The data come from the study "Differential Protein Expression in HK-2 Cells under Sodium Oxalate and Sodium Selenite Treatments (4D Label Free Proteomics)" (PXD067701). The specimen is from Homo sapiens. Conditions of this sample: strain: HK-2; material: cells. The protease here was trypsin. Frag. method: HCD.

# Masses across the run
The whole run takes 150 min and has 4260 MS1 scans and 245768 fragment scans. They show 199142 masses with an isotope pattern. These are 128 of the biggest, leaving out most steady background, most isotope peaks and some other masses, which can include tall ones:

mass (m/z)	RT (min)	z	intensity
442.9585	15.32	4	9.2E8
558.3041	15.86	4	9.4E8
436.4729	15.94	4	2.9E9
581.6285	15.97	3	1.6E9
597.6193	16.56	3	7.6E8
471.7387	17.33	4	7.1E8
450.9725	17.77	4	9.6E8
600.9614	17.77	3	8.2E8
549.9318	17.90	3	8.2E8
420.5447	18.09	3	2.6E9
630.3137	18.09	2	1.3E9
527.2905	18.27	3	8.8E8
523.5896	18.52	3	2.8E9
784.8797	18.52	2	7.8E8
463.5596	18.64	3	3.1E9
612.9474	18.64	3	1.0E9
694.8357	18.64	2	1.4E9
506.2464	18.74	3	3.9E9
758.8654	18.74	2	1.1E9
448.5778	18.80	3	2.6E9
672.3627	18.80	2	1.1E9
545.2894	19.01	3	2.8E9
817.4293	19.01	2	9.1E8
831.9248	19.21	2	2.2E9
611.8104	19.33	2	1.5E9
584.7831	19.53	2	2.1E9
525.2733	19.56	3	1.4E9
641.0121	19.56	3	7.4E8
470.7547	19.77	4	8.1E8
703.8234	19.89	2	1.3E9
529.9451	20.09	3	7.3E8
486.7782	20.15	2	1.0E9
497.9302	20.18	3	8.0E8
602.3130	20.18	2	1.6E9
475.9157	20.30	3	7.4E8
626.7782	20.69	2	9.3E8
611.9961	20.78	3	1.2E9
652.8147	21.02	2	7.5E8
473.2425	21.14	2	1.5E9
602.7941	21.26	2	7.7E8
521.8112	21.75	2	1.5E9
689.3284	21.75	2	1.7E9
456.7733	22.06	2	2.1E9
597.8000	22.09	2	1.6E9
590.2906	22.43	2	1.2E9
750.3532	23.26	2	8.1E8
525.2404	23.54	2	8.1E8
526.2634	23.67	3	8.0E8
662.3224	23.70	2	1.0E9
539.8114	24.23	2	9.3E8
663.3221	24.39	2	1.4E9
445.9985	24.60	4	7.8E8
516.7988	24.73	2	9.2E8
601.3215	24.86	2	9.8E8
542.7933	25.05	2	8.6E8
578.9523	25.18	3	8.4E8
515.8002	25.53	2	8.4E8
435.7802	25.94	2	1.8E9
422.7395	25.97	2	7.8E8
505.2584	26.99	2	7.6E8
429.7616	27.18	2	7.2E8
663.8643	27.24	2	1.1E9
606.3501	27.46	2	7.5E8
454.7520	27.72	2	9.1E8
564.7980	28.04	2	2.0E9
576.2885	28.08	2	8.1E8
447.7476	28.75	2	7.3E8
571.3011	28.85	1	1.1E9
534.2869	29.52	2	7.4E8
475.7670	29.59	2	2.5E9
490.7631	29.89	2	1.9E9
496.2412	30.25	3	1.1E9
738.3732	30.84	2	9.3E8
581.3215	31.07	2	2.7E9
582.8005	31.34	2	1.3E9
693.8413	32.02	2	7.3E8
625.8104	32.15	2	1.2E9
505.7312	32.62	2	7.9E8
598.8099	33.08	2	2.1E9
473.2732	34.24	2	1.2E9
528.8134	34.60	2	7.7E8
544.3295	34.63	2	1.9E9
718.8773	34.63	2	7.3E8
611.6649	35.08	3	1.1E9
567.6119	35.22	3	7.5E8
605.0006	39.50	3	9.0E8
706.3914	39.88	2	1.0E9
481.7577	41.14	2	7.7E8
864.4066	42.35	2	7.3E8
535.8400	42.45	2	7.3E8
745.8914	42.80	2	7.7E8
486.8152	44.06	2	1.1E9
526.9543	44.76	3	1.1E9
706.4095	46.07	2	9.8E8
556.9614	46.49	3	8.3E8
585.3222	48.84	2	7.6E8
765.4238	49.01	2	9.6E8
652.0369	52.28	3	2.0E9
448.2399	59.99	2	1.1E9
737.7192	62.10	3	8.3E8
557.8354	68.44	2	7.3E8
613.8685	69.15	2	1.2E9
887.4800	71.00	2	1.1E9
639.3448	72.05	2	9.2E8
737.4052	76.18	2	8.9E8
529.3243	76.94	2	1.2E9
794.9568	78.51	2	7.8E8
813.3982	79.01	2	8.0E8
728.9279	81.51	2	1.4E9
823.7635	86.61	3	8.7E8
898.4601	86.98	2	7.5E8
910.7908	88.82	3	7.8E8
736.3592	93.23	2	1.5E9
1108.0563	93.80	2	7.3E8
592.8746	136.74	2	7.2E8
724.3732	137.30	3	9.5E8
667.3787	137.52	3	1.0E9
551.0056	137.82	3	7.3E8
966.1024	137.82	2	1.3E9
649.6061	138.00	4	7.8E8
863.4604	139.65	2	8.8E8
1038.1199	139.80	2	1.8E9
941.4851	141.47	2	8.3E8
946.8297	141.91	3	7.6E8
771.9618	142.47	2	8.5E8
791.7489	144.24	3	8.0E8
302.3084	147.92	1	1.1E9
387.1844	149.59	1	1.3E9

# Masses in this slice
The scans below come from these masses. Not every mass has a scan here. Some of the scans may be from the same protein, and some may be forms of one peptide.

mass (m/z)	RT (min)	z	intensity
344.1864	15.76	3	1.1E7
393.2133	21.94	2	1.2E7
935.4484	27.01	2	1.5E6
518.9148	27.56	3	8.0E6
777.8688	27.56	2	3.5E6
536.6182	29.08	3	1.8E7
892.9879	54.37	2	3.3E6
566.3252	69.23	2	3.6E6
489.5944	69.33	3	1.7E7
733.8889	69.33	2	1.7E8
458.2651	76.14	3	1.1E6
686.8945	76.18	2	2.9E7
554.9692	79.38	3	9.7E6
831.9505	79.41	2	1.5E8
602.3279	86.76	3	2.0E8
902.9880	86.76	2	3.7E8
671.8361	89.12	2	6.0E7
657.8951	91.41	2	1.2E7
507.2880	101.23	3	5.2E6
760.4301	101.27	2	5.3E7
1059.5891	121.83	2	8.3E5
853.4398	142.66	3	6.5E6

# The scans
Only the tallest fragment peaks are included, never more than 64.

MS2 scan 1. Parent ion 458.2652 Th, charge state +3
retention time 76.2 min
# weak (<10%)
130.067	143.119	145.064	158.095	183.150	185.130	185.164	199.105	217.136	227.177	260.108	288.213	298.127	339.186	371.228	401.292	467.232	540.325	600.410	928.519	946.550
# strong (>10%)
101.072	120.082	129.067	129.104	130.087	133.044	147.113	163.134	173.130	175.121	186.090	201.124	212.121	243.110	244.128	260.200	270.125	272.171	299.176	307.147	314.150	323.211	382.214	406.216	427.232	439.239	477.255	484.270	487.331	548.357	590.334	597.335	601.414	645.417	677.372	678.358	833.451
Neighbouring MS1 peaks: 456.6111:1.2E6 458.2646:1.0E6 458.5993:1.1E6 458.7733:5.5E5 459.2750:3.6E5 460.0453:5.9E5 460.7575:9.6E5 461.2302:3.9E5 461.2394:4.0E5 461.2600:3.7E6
What each peak is: 147.113 (y1 +K), 307.147 (y2 +C[Carbamidomethyl]), 406.216 (y3 +V), 477.255 (y4 +A), 590.334 (y5 +L), 677.372 (y6 +S), 339.186 (y6(2+)), 833.451 (y8 +GV), 946.550 (y9 +L), 129.067 (b2 +GA), 243.110 (b3 +N), 314.150 (b4 +A), 427.232 (b5 +I), 540.325 (b6 +L), 597.335 (b7 +G), 129.104 (y1-18), 130.087 (y1-17), 928.519 (y9-18), 101.072 (a2), 158.095 (internal-AN-28), 173.130 (internal-SL-28), 185.130 (internal-AI), 186.090 (internal-AN), 201.124 (internal-SL), 227.177 (internal-IL), 260.108 (internal-VC[Carbamidomethyl]), 299.176 (internal-NAI), 133.044 (C(cam) immonium)
Best hit: GANAILGVSLAVC[Carbamidomethyl]K
Assignment confidence: 0.99

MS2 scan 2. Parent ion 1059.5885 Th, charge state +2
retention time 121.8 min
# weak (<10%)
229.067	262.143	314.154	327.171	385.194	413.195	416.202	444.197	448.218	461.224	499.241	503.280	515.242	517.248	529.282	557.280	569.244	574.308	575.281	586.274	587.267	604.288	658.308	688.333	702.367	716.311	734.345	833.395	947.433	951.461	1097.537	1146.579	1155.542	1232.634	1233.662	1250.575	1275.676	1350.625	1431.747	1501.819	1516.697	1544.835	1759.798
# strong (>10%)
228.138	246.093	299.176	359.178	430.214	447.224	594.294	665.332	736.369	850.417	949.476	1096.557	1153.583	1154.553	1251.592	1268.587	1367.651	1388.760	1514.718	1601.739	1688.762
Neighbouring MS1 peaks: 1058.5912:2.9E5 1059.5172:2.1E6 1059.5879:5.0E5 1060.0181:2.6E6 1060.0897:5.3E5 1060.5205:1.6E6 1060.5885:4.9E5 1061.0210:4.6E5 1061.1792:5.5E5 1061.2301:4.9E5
What each peak is: 1275.676 (y12), 1431.747 (y14 +GV), 1544.835 (y15 +L), 574.308 (b6), 1501.819 (b15), 529.282 (y10-18(2+)), 557.280 (b6-17)
Best hit: FGANAILGVSLAVC[Carbamidomethyl]KAGAVEK[Carbamyl]
Assignment confidence: 0.35
Close rivals: none of these, 0.65

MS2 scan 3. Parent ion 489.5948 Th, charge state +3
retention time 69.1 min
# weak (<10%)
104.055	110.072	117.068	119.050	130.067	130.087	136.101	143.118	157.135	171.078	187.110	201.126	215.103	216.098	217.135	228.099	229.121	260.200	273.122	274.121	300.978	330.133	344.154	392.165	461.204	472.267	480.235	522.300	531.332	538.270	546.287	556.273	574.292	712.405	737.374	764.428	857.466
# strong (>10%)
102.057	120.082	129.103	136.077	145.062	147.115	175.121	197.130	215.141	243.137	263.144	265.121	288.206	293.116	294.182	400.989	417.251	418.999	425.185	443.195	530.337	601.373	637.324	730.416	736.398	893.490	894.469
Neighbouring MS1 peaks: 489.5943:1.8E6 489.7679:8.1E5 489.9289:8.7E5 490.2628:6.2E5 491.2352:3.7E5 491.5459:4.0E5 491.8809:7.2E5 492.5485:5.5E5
What each peak is: 175.121 (y1 +R), 288.206 (y2 +L), 417.251 (y3 +E), 530.337 (y4 +L), 601.373 (y5 +A), 730.416 (y6 +E), 893.490 (y7 +Y), 145.062 (b2 +SG), 216.098 (b3 +A), 461.204 (b6 +STG), 574.292 (b7 +I), 712.405 (y6-18), 443.195 (b6-18), 556.273 (b7-18), 117.068 (a2), 215.141 (internal-LE-28), 243.137 (internal-LE), 265.121 (internal-YE-28), 293.116 (internal-YE), 102.057 (E immonium), 136.077 (Y immonium)
Best hit: SGASTGIYEALELR
Assignment confidence: 0.99

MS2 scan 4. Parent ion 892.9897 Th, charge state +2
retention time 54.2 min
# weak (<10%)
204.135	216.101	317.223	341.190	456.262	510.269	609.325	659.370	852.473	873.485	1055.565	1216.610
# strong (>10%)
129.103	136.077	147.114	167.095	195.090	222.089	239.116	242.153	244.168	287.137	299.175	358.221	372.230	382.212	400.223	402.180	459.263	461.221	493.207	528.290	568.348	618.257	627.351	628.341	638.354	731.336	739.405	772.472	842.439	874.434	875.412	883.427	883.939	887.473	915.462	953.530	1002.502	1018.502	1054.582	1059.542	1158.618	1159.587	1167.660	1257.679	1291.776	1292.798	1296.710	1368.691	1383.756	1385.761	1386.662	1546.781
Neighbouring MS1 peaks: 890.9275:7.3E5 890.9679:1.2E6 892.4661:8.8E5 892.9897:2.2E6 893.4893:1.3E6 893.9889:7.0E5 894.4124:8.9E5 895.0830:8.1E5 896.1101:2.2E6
What each peak is: 147.114 (y1 +K), 244.168 (y2 +P), 459.263 (y4 +TN), 659.370 (y6 +TV), 772.472 (y7 +L), 887.473 (y8 +D), 1002.502 (y9 +D), 1059.542 (y10 +G), 1158.618 (y11 +V), 1257.679 (y12 +V), 1385.761 (y13 +Q), 287.137 (b4), 400.223 (b5 +I), 528.290 (b6 +Q), 627.351 (b7 +V), 129.103 (y1-18), 341.190 (y3-17), 1368.691 (y13-17), 382.212 (b5-18), 510.269 (b6-18), 372.230 (a5), 216.101 (internal-SAG), 242.153 (internal-AGI), 299.175 (internal-GIQ)
Best hit: ASAGIQVVGDDLTVTNPK
Assignment confidence: 0.99

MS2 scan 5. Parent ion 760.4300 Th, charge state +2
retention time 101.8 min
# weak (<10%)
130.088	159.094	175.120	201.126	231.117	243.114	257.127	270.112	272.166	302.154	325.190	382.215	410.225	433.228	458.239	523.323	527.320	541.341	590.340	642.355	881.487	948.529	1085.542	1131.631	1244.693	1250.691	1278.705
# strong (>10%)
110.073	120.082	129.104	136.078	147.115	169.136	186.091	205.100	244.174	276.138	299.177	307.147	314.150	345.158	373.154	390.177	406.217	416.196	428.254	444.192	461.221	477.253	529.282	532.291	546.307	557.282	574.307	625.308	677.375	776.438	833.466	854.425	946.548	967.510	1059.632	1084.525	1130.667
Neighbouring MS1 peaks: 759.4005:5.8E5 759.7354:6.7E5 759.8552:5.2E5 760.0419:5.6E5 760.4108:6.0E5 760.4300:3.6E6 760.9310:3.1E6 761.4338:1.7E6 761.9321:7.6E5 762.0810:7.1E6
Against scan 1, this peptide measures about 147.07 Da heavier. Shared peaks include that scan's y1, y2, y3, y4, y5, y6, y8 and y9. Shifted by that mass: that scan's b2 to 276.138 (b3 here), b3 to 390.177 (b4 here), b4 to 461.221 (b5 here), b5 to 574.307 (b6 here).
What each peak is: 147.115 (y1 +K), 307.147 (y2 +C[Carbamidomethyl]), 406.217 (y3 +V), 477.253 (y4 +A), 590.340 (y5 +L), 677.375 (y6 +S), 776.438 (y7 +V), 833.466 (y8 +G), 946.548 (y9 +L), 1059.632 (y10 +I), 1130.667 (y11 +A), 205.100 (b2 +FG), 276.138 (b3 +A), 390.177 (b4 +N), 461.221 (b5 +A), 574.307 (b6 +I), 129.104 (y1-18), 130.088 (y1-17), 373.154 (b4-17), 444.192 (b5-17), 557.282 (b6-17), 433.228 (a5), 546.307 (a6), 186.091 (internal-AN), 201.126 (internal-SL), 243.114 (internal-GAN), 257.127 (internal-ANA), 299.177 (internal-NAI), 314.150 (internal-GANA), 120.082 (F immonium)
Best hit: FGANAILGVSLAVC[Carbamidomethyl]K
Assignment confidence: 0.99

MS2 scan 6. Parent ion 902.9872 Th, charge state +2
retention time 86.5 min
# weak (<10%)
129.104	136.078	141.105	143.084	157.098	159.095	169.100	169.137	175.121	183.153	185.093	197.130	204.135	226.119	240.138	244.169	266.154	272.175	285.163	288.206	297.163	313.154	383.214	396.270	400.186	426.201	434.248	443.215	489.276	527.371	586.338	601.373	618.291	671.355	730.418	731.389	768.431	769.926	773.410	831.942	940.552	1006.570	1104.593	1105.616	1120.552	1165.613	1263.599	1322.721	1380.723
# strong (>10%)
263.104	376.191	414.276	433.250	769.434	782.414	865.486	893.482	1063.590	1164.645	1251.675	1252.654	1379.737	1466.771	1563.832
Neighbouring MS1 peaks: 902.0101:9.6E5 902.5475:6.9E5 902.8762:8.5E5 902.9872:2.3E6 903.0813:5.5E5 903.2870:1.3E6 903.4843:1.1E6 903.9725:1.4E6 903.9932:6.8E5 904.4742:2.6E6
Relative to scan 3, the neutral mass is about 338.20 Da heavier. Recurring here: that scan's y1, y2, y5, y6 and y7.
What each peak is: 175.121 (y1 +R), 288.206 (y2 +L), 601.373 (y5 +ALE), 730.418 (y6 +E), 893.482 (y7 +Y), 1006.570 (y8 +I), 1063.590 (y9 +G), 1164.645 (y10 +T), 1251.675 (y11 +S), 1322.721 (y12 +A), 1379.737 (y13 +G), 1466.771 (y14 +S), 1563.832 (y15 +P), 782.414 (y15(2+)), 831.942 (y16(2+) +V), 143.084 (b2 +AA), 773.410 (y15-18(2+)), 313.154 (internal-PSGA), 400.186 (internal-PSGAS), 136.078 (Y immonium)
Best hit: AAVPSGASTGIYEALELR
Assignment confidence: 0.99

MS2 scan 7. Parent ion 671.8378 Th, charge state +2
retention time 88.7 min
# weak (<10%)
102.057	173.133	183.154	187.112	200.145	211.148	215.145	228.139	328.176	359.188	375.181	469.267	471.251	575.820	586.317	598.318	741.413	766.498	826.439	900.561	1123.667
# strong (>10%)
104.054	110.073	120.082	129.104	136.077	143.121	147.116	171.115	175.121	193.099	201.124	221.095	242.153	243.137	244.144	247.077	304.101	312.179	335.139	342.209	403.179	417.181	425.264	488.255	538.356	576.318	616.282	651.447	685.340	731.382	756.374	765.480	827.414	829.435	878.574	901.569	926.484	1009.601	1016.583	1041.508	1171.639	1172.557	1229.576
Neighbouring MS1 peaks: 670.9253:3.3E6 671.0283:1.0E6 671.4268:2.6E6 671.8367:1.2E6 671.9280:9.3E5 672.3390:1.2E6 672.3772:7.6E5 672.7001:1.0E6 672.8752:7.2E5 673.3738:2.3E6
What each peak is: 175.121 (y1 +R), 469.267 (y3 +FF), 685.340 (y5 +SE), 756.374 (y6 +A), 827.414 (y7 +A), 926.484 (y8 +V), 1041.508 (y9 +D), 1172.557 (y10 +M), 1229.576 (y11 +G), 171.115 (b2 +IG), 417.181 (b4 +MD), 143.121 (a2), 242.153 (internal-VAA), 247.077 (internal-MD), 304.101 (internal-GMD), 102.057 (E immonium), 104.054 (M immonium), 120.082 (F immonium)
Best hit: IGMDVAASEFFR
Assignment confidence: 0.99

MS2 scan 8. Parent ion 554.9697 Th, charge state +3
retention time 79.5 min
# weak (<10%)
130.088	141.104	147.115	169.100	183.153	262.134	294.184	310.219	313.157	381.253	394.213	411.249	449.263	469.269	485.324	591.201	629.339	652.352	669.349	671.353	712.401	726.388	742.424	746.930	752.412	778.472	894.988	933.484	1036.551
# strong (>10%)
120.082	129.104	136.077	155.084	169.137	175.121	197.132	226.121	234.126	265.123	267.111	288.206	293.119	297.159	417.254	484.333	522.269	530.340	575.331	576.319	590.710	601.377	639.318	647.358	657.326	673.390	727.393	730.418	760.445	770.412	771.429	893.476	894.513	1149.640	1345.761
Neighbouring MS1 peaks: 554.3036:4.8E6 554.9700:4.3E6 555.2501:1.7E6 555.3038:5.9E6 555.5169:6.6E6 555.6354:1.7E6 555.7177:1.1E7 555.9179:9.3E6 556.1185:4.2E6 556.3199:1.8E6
Against scan 6, this peptide measures about 142.07 Da lighter. The peaks in common include scan 6's y1, y2, y5, y6 and y7.
What each peak is: 175.121 (y1 +R), 288.206 (y2 +L), 417.254 (y3 +E), 530.340 (y4 +L), 601.377 (y5 +A), 730.418 (y6 +E), 893.476 (y7 +Y), 197.132 (b2 +VP), 657.326 (b8), 770.412 (b9 +I), 933.484 (b10 +Y), 712.401 (y6-18), 394.213 (b5-18), 639.318 (b8-18), 752.412 (b9-18), 169.137 (a2), 265.123 (internal-YE-28), 293.119 (internal-YE), 313.157 (internal-PSGA), 136.077 (Y immonium)
Best hit: VPSGASTGIYEALELR
Assignment confidence: 0.99

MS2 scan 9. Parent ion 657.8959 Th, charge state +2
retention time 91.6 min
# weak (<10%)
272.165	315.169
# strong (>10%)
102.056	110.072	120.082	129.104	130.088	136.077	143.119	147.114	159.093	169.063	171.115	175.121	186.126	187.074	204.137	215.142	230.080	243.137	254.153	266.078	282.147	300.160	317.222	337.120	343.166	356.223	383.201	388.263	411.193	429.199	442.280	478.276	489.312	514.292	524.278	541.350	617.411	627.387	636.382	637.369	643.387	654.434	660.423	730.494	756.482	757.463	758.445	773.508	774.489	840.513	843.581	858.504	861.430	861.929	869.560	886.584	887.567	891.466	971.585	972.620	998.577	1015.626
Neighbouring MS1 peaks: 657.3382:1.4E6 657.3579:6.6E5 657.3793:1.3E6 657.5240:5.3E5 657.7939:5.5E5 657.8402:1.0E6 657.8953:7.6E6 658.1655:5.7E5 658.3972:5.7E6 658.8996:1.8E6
What each peak is: 147.114 (y1 +K), 204.137 (y2 +G), 317.222 (y3 +I), 388.263 (y4 +A), 489.312 (y5 +T), 886.584 (y8 +LLK[Carbamyl]), 1015.626 (y9 +E), 187.074 (b2 +EG), 300.160 (b3 +L), 429.199 (b4 +E), 129.104 (y1-18), 130.088 (y1-17), 186.126 (y2-18), 643.387 (y6-17), 869.560 (y8-17), 169.063 (b2-18), 282.147 (b3-18), 411.193 (b4-18), 524.278 (b5-18), 637.369 (b6-18), 102.056 (a1), 272.165 (a3), 143.119 (internal-GL-28), 171.115 (internal-GL), 215.142 (internal-LE-28), 243.137 (internal-LE), 356.223 (internal-LEL)
Best hit: EGLELLK[Carbamyl]TAIGK
Assignment confidence: 0.90

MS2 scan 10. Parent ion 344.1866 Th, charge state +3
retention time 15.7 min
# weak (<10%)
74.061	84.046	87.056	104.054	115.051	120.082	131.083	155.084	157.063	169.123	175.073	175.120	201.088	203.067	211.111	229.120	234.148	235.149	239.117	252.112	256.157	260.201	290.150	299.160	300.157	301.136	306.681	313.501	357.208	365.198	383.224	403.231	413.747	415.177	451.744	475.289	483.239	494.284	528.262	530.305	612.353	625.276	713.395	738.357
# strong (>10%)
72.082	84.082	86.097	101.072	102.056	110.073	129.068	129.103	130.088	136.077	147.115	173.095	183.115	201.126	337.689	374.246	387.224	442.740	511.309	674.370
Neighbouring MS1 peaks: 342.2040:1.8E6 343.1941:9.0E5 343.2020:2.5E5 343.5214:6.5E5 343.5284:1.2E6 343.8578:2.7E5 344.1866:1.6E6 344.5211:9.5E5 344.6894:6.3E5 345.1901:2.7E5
What each peak is: 147.115 (y1 +K), 74.061 (y1(2+)), 260.201 (y2 +L), 374.246 (y3 +N), 511.309 (y4 +H), 256.157 (y4(2+)), 674.370 (y5 +Y), 337.689 (y5(2+)), 387.224 (y6(2+) +V), 451.744 (y7(2+) +E), 129.068 (b2 +GA), 129.103 (y1-18), 130.088 (y1-17), 494.284 (y4-17), 442.740 (y7-18(2+)), 101.072 (a2), 173.095 (internal-AE-28), 201.088 (internal-AE), 201.126 (internal-EV-28), 211.111 (internal-EV-18), 229.120 (internal-EV), 252.112 (internal-HN), 301.136 (internal-YH), 365.198 (internal-HNL), 415.177 (internal-YHN), 528.262 (internal-YHNL), 72.082 (V immonium), 84.046 (E-18 immonium), 84.082 (K-17 immonium), 86.097 (L/I immonium), 87.056 (N immonium), 102.056 (E immonium), 110.073 (H immonium), 136.077 (Y immonium)
Best hit: GAEVYHNLK
Assignment confidence: 0.99

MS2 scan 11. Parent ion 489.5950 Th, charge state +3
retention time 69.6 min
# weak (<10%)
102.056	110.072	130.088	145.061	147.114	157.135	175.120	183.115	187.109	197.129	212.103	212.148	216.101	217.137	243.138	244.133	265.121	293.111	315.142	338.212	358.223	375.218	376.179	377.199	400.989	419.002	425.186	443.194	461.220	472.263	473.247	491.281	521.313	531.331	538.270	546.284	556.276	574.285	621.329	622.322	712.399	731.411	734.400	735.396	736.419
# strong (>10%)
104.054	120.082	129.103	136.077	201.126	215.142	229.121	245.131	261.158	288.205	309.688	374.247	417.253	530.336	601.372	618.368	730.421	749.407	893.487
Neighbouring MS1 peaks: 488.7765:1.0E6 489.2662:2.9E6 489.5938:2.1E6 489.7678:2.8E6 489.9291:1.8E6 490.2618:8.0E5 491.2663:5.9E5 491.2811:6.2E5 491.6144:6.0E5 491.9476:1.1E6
Same precursor as scan 3 and at about the same time. The peaks in common include scan 3's b7, y1, y2, y3, y4, y5, y6 and y7.
What each peak is: 175.120 (y1 +R), 288.205 (y2 +L), 417.253 (y3 +E), 530.336 (y4 +L), 601.372 (y5 +A), 730.421 (y6 +E), 893.487 (y7 +Y), 145.061 (b2 +SG), 216.101 (b3 +A), 574.285 (b7), 712.399 (y6-18), 443.194 (b6-18), 556.276 (b7-18), 102.056 (E immonium), 136.077 (Y immonium)
Best hit: SGASTGIYEALELR
Assignment confidence: 0.99

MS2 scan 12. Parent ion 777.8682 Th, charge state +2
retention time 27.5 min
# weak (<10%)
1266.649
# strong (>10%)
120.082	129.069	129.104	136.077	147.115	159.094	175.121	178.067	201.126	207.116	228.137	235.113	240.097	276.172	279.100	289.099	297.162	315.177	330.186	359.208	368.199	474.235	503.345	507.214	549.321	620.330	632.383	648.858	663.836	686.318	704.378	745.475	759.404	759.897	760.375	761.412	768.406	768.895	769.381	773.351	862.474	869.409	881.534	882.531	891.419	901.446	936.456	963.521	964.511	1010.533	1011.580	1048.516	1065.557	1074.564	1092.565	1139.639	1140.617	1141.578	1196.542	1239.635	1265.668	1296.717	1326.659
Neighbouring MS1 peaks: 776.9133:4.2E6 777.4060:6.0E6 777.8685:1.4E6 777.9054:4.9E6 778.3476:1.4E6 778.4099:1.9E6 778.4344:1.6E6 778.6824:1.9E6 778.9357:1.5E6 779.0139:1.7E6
What each peak is: 175.121 (y1 +R), 359.208 (y3 +PS), 474.235 (y4 +D), 686.318 (y6 +PD), 773.351 (y7 +S), 901.446 (y8 +K), 1048.516 (y9 +F), 279.100 (b2 +YD), 507.214 (b4 +LD), 869.409 (b7 +FKS), 120.082 (F immonium), 136.077 (Y immonium)
Best hit: YDLDFKSPDDPSR
Assignment confidence: 0.99

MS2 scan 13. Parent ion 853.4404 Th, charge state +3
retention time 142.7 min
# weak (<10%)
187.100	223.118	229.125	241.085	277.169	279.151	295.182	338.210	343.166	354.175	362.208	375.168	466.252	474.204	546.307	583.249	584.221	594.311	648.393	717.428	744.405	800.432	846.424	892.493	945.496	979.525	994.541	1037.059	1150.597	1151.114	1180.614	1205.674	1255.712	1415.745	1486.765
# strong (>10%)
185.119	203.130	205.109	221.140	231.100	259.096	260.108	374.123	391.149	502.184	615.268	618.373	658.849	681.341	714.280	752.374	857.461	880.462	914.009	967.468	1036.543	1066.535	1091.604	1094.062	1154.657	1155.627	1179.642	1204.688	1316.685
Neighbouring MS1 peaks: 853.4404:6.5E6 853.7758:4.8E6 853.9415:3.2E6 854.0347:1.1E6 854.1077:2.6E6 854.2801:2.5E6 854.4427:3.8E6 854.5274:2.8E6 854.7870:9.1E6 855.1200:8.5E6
What each peak is: 466.252 (y4), 594.311 (y6 +GA), 681.341 (y7 +S), 752.374 (y8 +A), 967.468 (y10 +SQ), 1066.535 (y11 +V), 1179.642 (y12 +L), 1316.685 (y13 +H), 658.849 (y13(2+)), 1415.745 (y14 +V), 1486.765 (y15 +A), 800.432 (y16(2+) +L), 857.461 (y17(2+) +N), 914.009 (y18(2+) +L), 979.525 (y19(2+) +M), 1036.543 (y20(2+) +N), 1094.062 (y21(2+) +D), 1150.597 (y22(2+) +L), 259.096 (b2 +EE), 241.085 (b2-18), 354.175 (b3-18), 583.249 (b5-18), 584.221 (b5-17), 714.280 (b6-18), 231.100 (a2), 343.166 (internal-LDN), 474.204 (internal-LDNM)
Best hit: EELDNMLNLAVHLVSQASGAGAYR
Assignment confidence: 0.99

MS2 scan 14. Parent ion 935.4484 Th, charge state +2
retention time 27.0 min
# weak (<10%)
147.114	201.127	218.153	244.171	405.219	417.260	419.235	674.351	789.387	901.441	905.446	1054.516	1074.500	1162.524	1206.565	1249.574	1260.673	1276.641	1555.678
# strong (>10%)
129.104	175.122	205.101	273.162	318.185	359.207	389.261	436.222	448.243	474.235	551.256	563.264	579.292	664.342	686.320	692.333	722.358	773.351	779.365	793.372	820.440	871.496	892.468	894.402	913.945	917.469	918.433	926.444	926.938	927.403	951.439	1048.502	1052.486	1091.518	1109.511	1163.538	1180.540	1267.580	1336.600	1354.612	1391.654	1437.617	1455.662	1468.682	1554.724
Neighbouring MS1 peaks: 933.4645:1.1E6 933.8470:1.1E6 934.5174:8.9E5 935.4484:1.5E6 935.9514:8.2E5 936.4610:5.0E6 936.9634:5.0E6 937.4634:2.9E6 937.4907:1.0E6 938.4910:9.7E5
Relative to scan 12, this peptide measures about 315.16 Da heavier. Recurring here: that scan's y1, y3, y4, y6 and y7.
What each peak is: 175.122 (y1 +R), 359.207 (y3 +PS), 474.235 (y4 +D), 686.320 (y6 +PD), 773.351 (y7 +S), 1091.518 (y9 +FK[Carbamyl]), 1206.565 (y10 +D), 273.162 (b3 +SGK), 436.222 (b4 +Y), 551.256 (b5 +D), 664.342 (b6 +L), 779.365 (b7 +D), 926.444 (b8 +F), 1074.500 (y9-17), 926.938 (p-17(2+))
Best hit: SGKYDLDFK[Carbamyl]SPDDPSR
Assignment confidence: 0.85
Close rivals: none of these, 0.15

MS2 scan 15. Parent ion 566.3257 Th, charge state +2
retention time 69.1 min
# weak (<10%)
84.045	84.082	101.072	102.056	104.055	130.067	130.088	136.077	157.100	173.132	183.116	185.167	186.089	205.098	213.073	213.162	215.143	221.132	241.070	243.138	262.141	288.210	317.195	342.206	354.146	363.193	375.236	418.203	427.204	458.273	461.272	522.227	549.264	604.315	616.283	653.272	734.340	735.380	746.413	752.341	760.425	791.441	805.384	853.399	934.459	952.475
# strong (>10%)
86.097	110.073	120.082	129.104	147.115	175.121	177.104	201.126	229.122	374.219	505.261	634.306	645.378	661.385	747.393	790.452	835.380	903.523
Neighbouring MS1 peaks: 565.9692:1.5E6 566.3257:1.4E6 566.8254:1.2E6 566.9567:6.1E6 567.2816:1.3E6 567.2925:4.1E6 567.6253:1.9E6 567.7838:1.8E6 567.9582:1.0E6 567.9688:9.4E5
What each peak is: 147.115 (y1 +K), 461.272 (y4 +NSI), 661.385 (y6 +SI), 790.452 (y7 +E), 903.523 (y8 +L), 229.122 (b2 +DI), 342.206 (b3 +L), 129.104 (y1-18), 130.088 (y1-17), 201.126 (a2), 84.045 (E-18 immonium), 84.082 (K-17 immonium), 86.097 (L/I immonium), 102.056 (E immonium)
Best hit: DILESINSIK
Assignment confidence: 0.60
Close rivals: none of these, 0.40

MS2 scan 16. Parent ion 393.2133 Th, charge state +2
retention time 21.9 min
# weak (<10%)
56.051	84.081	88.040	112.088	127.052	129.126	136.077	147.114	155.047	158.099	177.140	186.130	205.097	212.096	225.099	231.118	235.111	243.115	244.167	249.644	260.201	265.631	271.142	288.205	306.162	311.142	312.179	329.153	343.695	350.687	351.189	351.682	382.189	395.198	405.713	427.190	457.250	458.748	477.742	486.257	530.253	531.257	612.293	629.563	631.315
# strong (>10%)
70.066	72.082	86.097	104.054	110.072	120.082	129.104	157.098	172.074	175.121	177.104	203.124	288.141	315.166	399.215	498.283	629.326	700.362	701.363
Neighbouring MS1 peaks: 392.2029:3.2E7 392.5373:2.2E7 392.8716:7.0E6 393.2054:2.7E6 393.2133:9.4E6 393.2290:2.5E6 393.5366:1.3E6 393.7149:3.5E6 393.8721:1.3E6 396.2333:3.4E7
What each peak is: 175.121 (y1 +R), 312.179 (y2 +H), 399.215 (y3 +S), 498.283 (y4 +V), 249.644 (y4(2+)), 629.326 (y5 +M), 315.166 (y5(2+)), 157.098 (b2 +GV), 288.141 (b3 +M), 382.189 (y3-17), 612.293 (y5-17), 306.162 (y5-18(2+)), 129.104 (a2), 203.124 (internal-VM-28), 225.099 (internal-SH), 231.118 (internal-VM), 72.082 (V immonium), 104.054 (M immonium), 110.072 (H immonium), 112.088 (R-17 immonium)
Best hit: GVMVSHR
Assignment confidence: 0.95

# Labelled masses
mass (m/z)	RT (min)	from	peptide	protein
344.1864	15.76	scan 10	GAEVYHNLK	ENO1
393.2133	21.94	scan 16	GVMVSHR	ENO1 (or a close relative)
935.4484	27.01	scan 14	SGKYDLDFK[Carbamyl]SPDDPSR	ENO1
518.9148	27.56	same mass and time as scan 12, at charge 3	YDLDFKSPDDPSR	ENO1
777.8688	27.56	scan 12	YDLDFKSPDDPSR	ENO1
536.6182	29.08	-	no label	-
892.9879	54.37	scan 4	ASAGIQVVGDDLTVTNPK	ENO1
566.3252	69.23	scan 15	DILESINSIK (uncertain)	TMED5, if the peptide is right
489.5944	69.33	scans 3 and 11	SGASTGIYEALELR	ENO1 (or a close relative)
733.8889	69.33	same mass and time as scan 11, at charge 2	SGASTGIYEALELR	ENO1 (or a close relative)
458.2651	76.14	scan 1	GANAILGVSLAVC[Carbamidomethyl]K	ENO1 (or a close relative)
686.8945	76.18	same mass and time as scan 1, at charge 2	GANAILGVSLAVC[Carbamidomethyl]K	ENO1 (or a close relative)
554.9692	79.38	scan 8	VPSGASTGIYEALELR	ENO1 (or a close relative)
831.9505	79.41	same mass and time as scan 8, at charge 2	VPSGASTGIYEALELR	ENO1 (or a close relative)
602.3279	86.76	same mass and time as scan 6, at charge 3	AAVPSGASTGIYEALELR	ENO1 (or a close relative)
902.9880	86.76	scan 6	AAVPSGASTGIYEALELR	ENO1 (or a close relative)
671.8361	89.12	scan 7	IGMDVAASEFFR	ENO1
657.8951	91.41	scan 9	EGLELLK[Carbamyl]TAIGK	ENO1
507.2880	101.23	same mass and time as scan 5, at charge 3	FGANAILGVSLAVC[Carbamidomethyl]K	ENO1 (or a close relative)
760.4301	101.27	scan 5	FGANAILGVSLAVC[Carbamidomethyl]K	ENO1 (or a close relative)
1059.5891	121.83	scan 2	FGANAILGVSLAVC[Carbamidomethyl]KAGAVEK[Carbamyl] (only a guess)	ENO1, if the peptide is right
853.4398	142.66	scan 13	EELDNMLNLAVHLVSQASGAGAYR	INTS5

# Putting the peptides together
- Scans 1, 3, 4, 5, 6, 7, 8, 9, 10, 11, 12, 14 and 16: 12 peptides of Alpha-enolase (ENO1, P06733). These scans cover residues 33-50, 106-120, 185-193, 222-233, 242-269, 309-326 and 366-372 of its 434 residues. 6 of the peptides could also come from a close relative. Scan 2 may belong here too.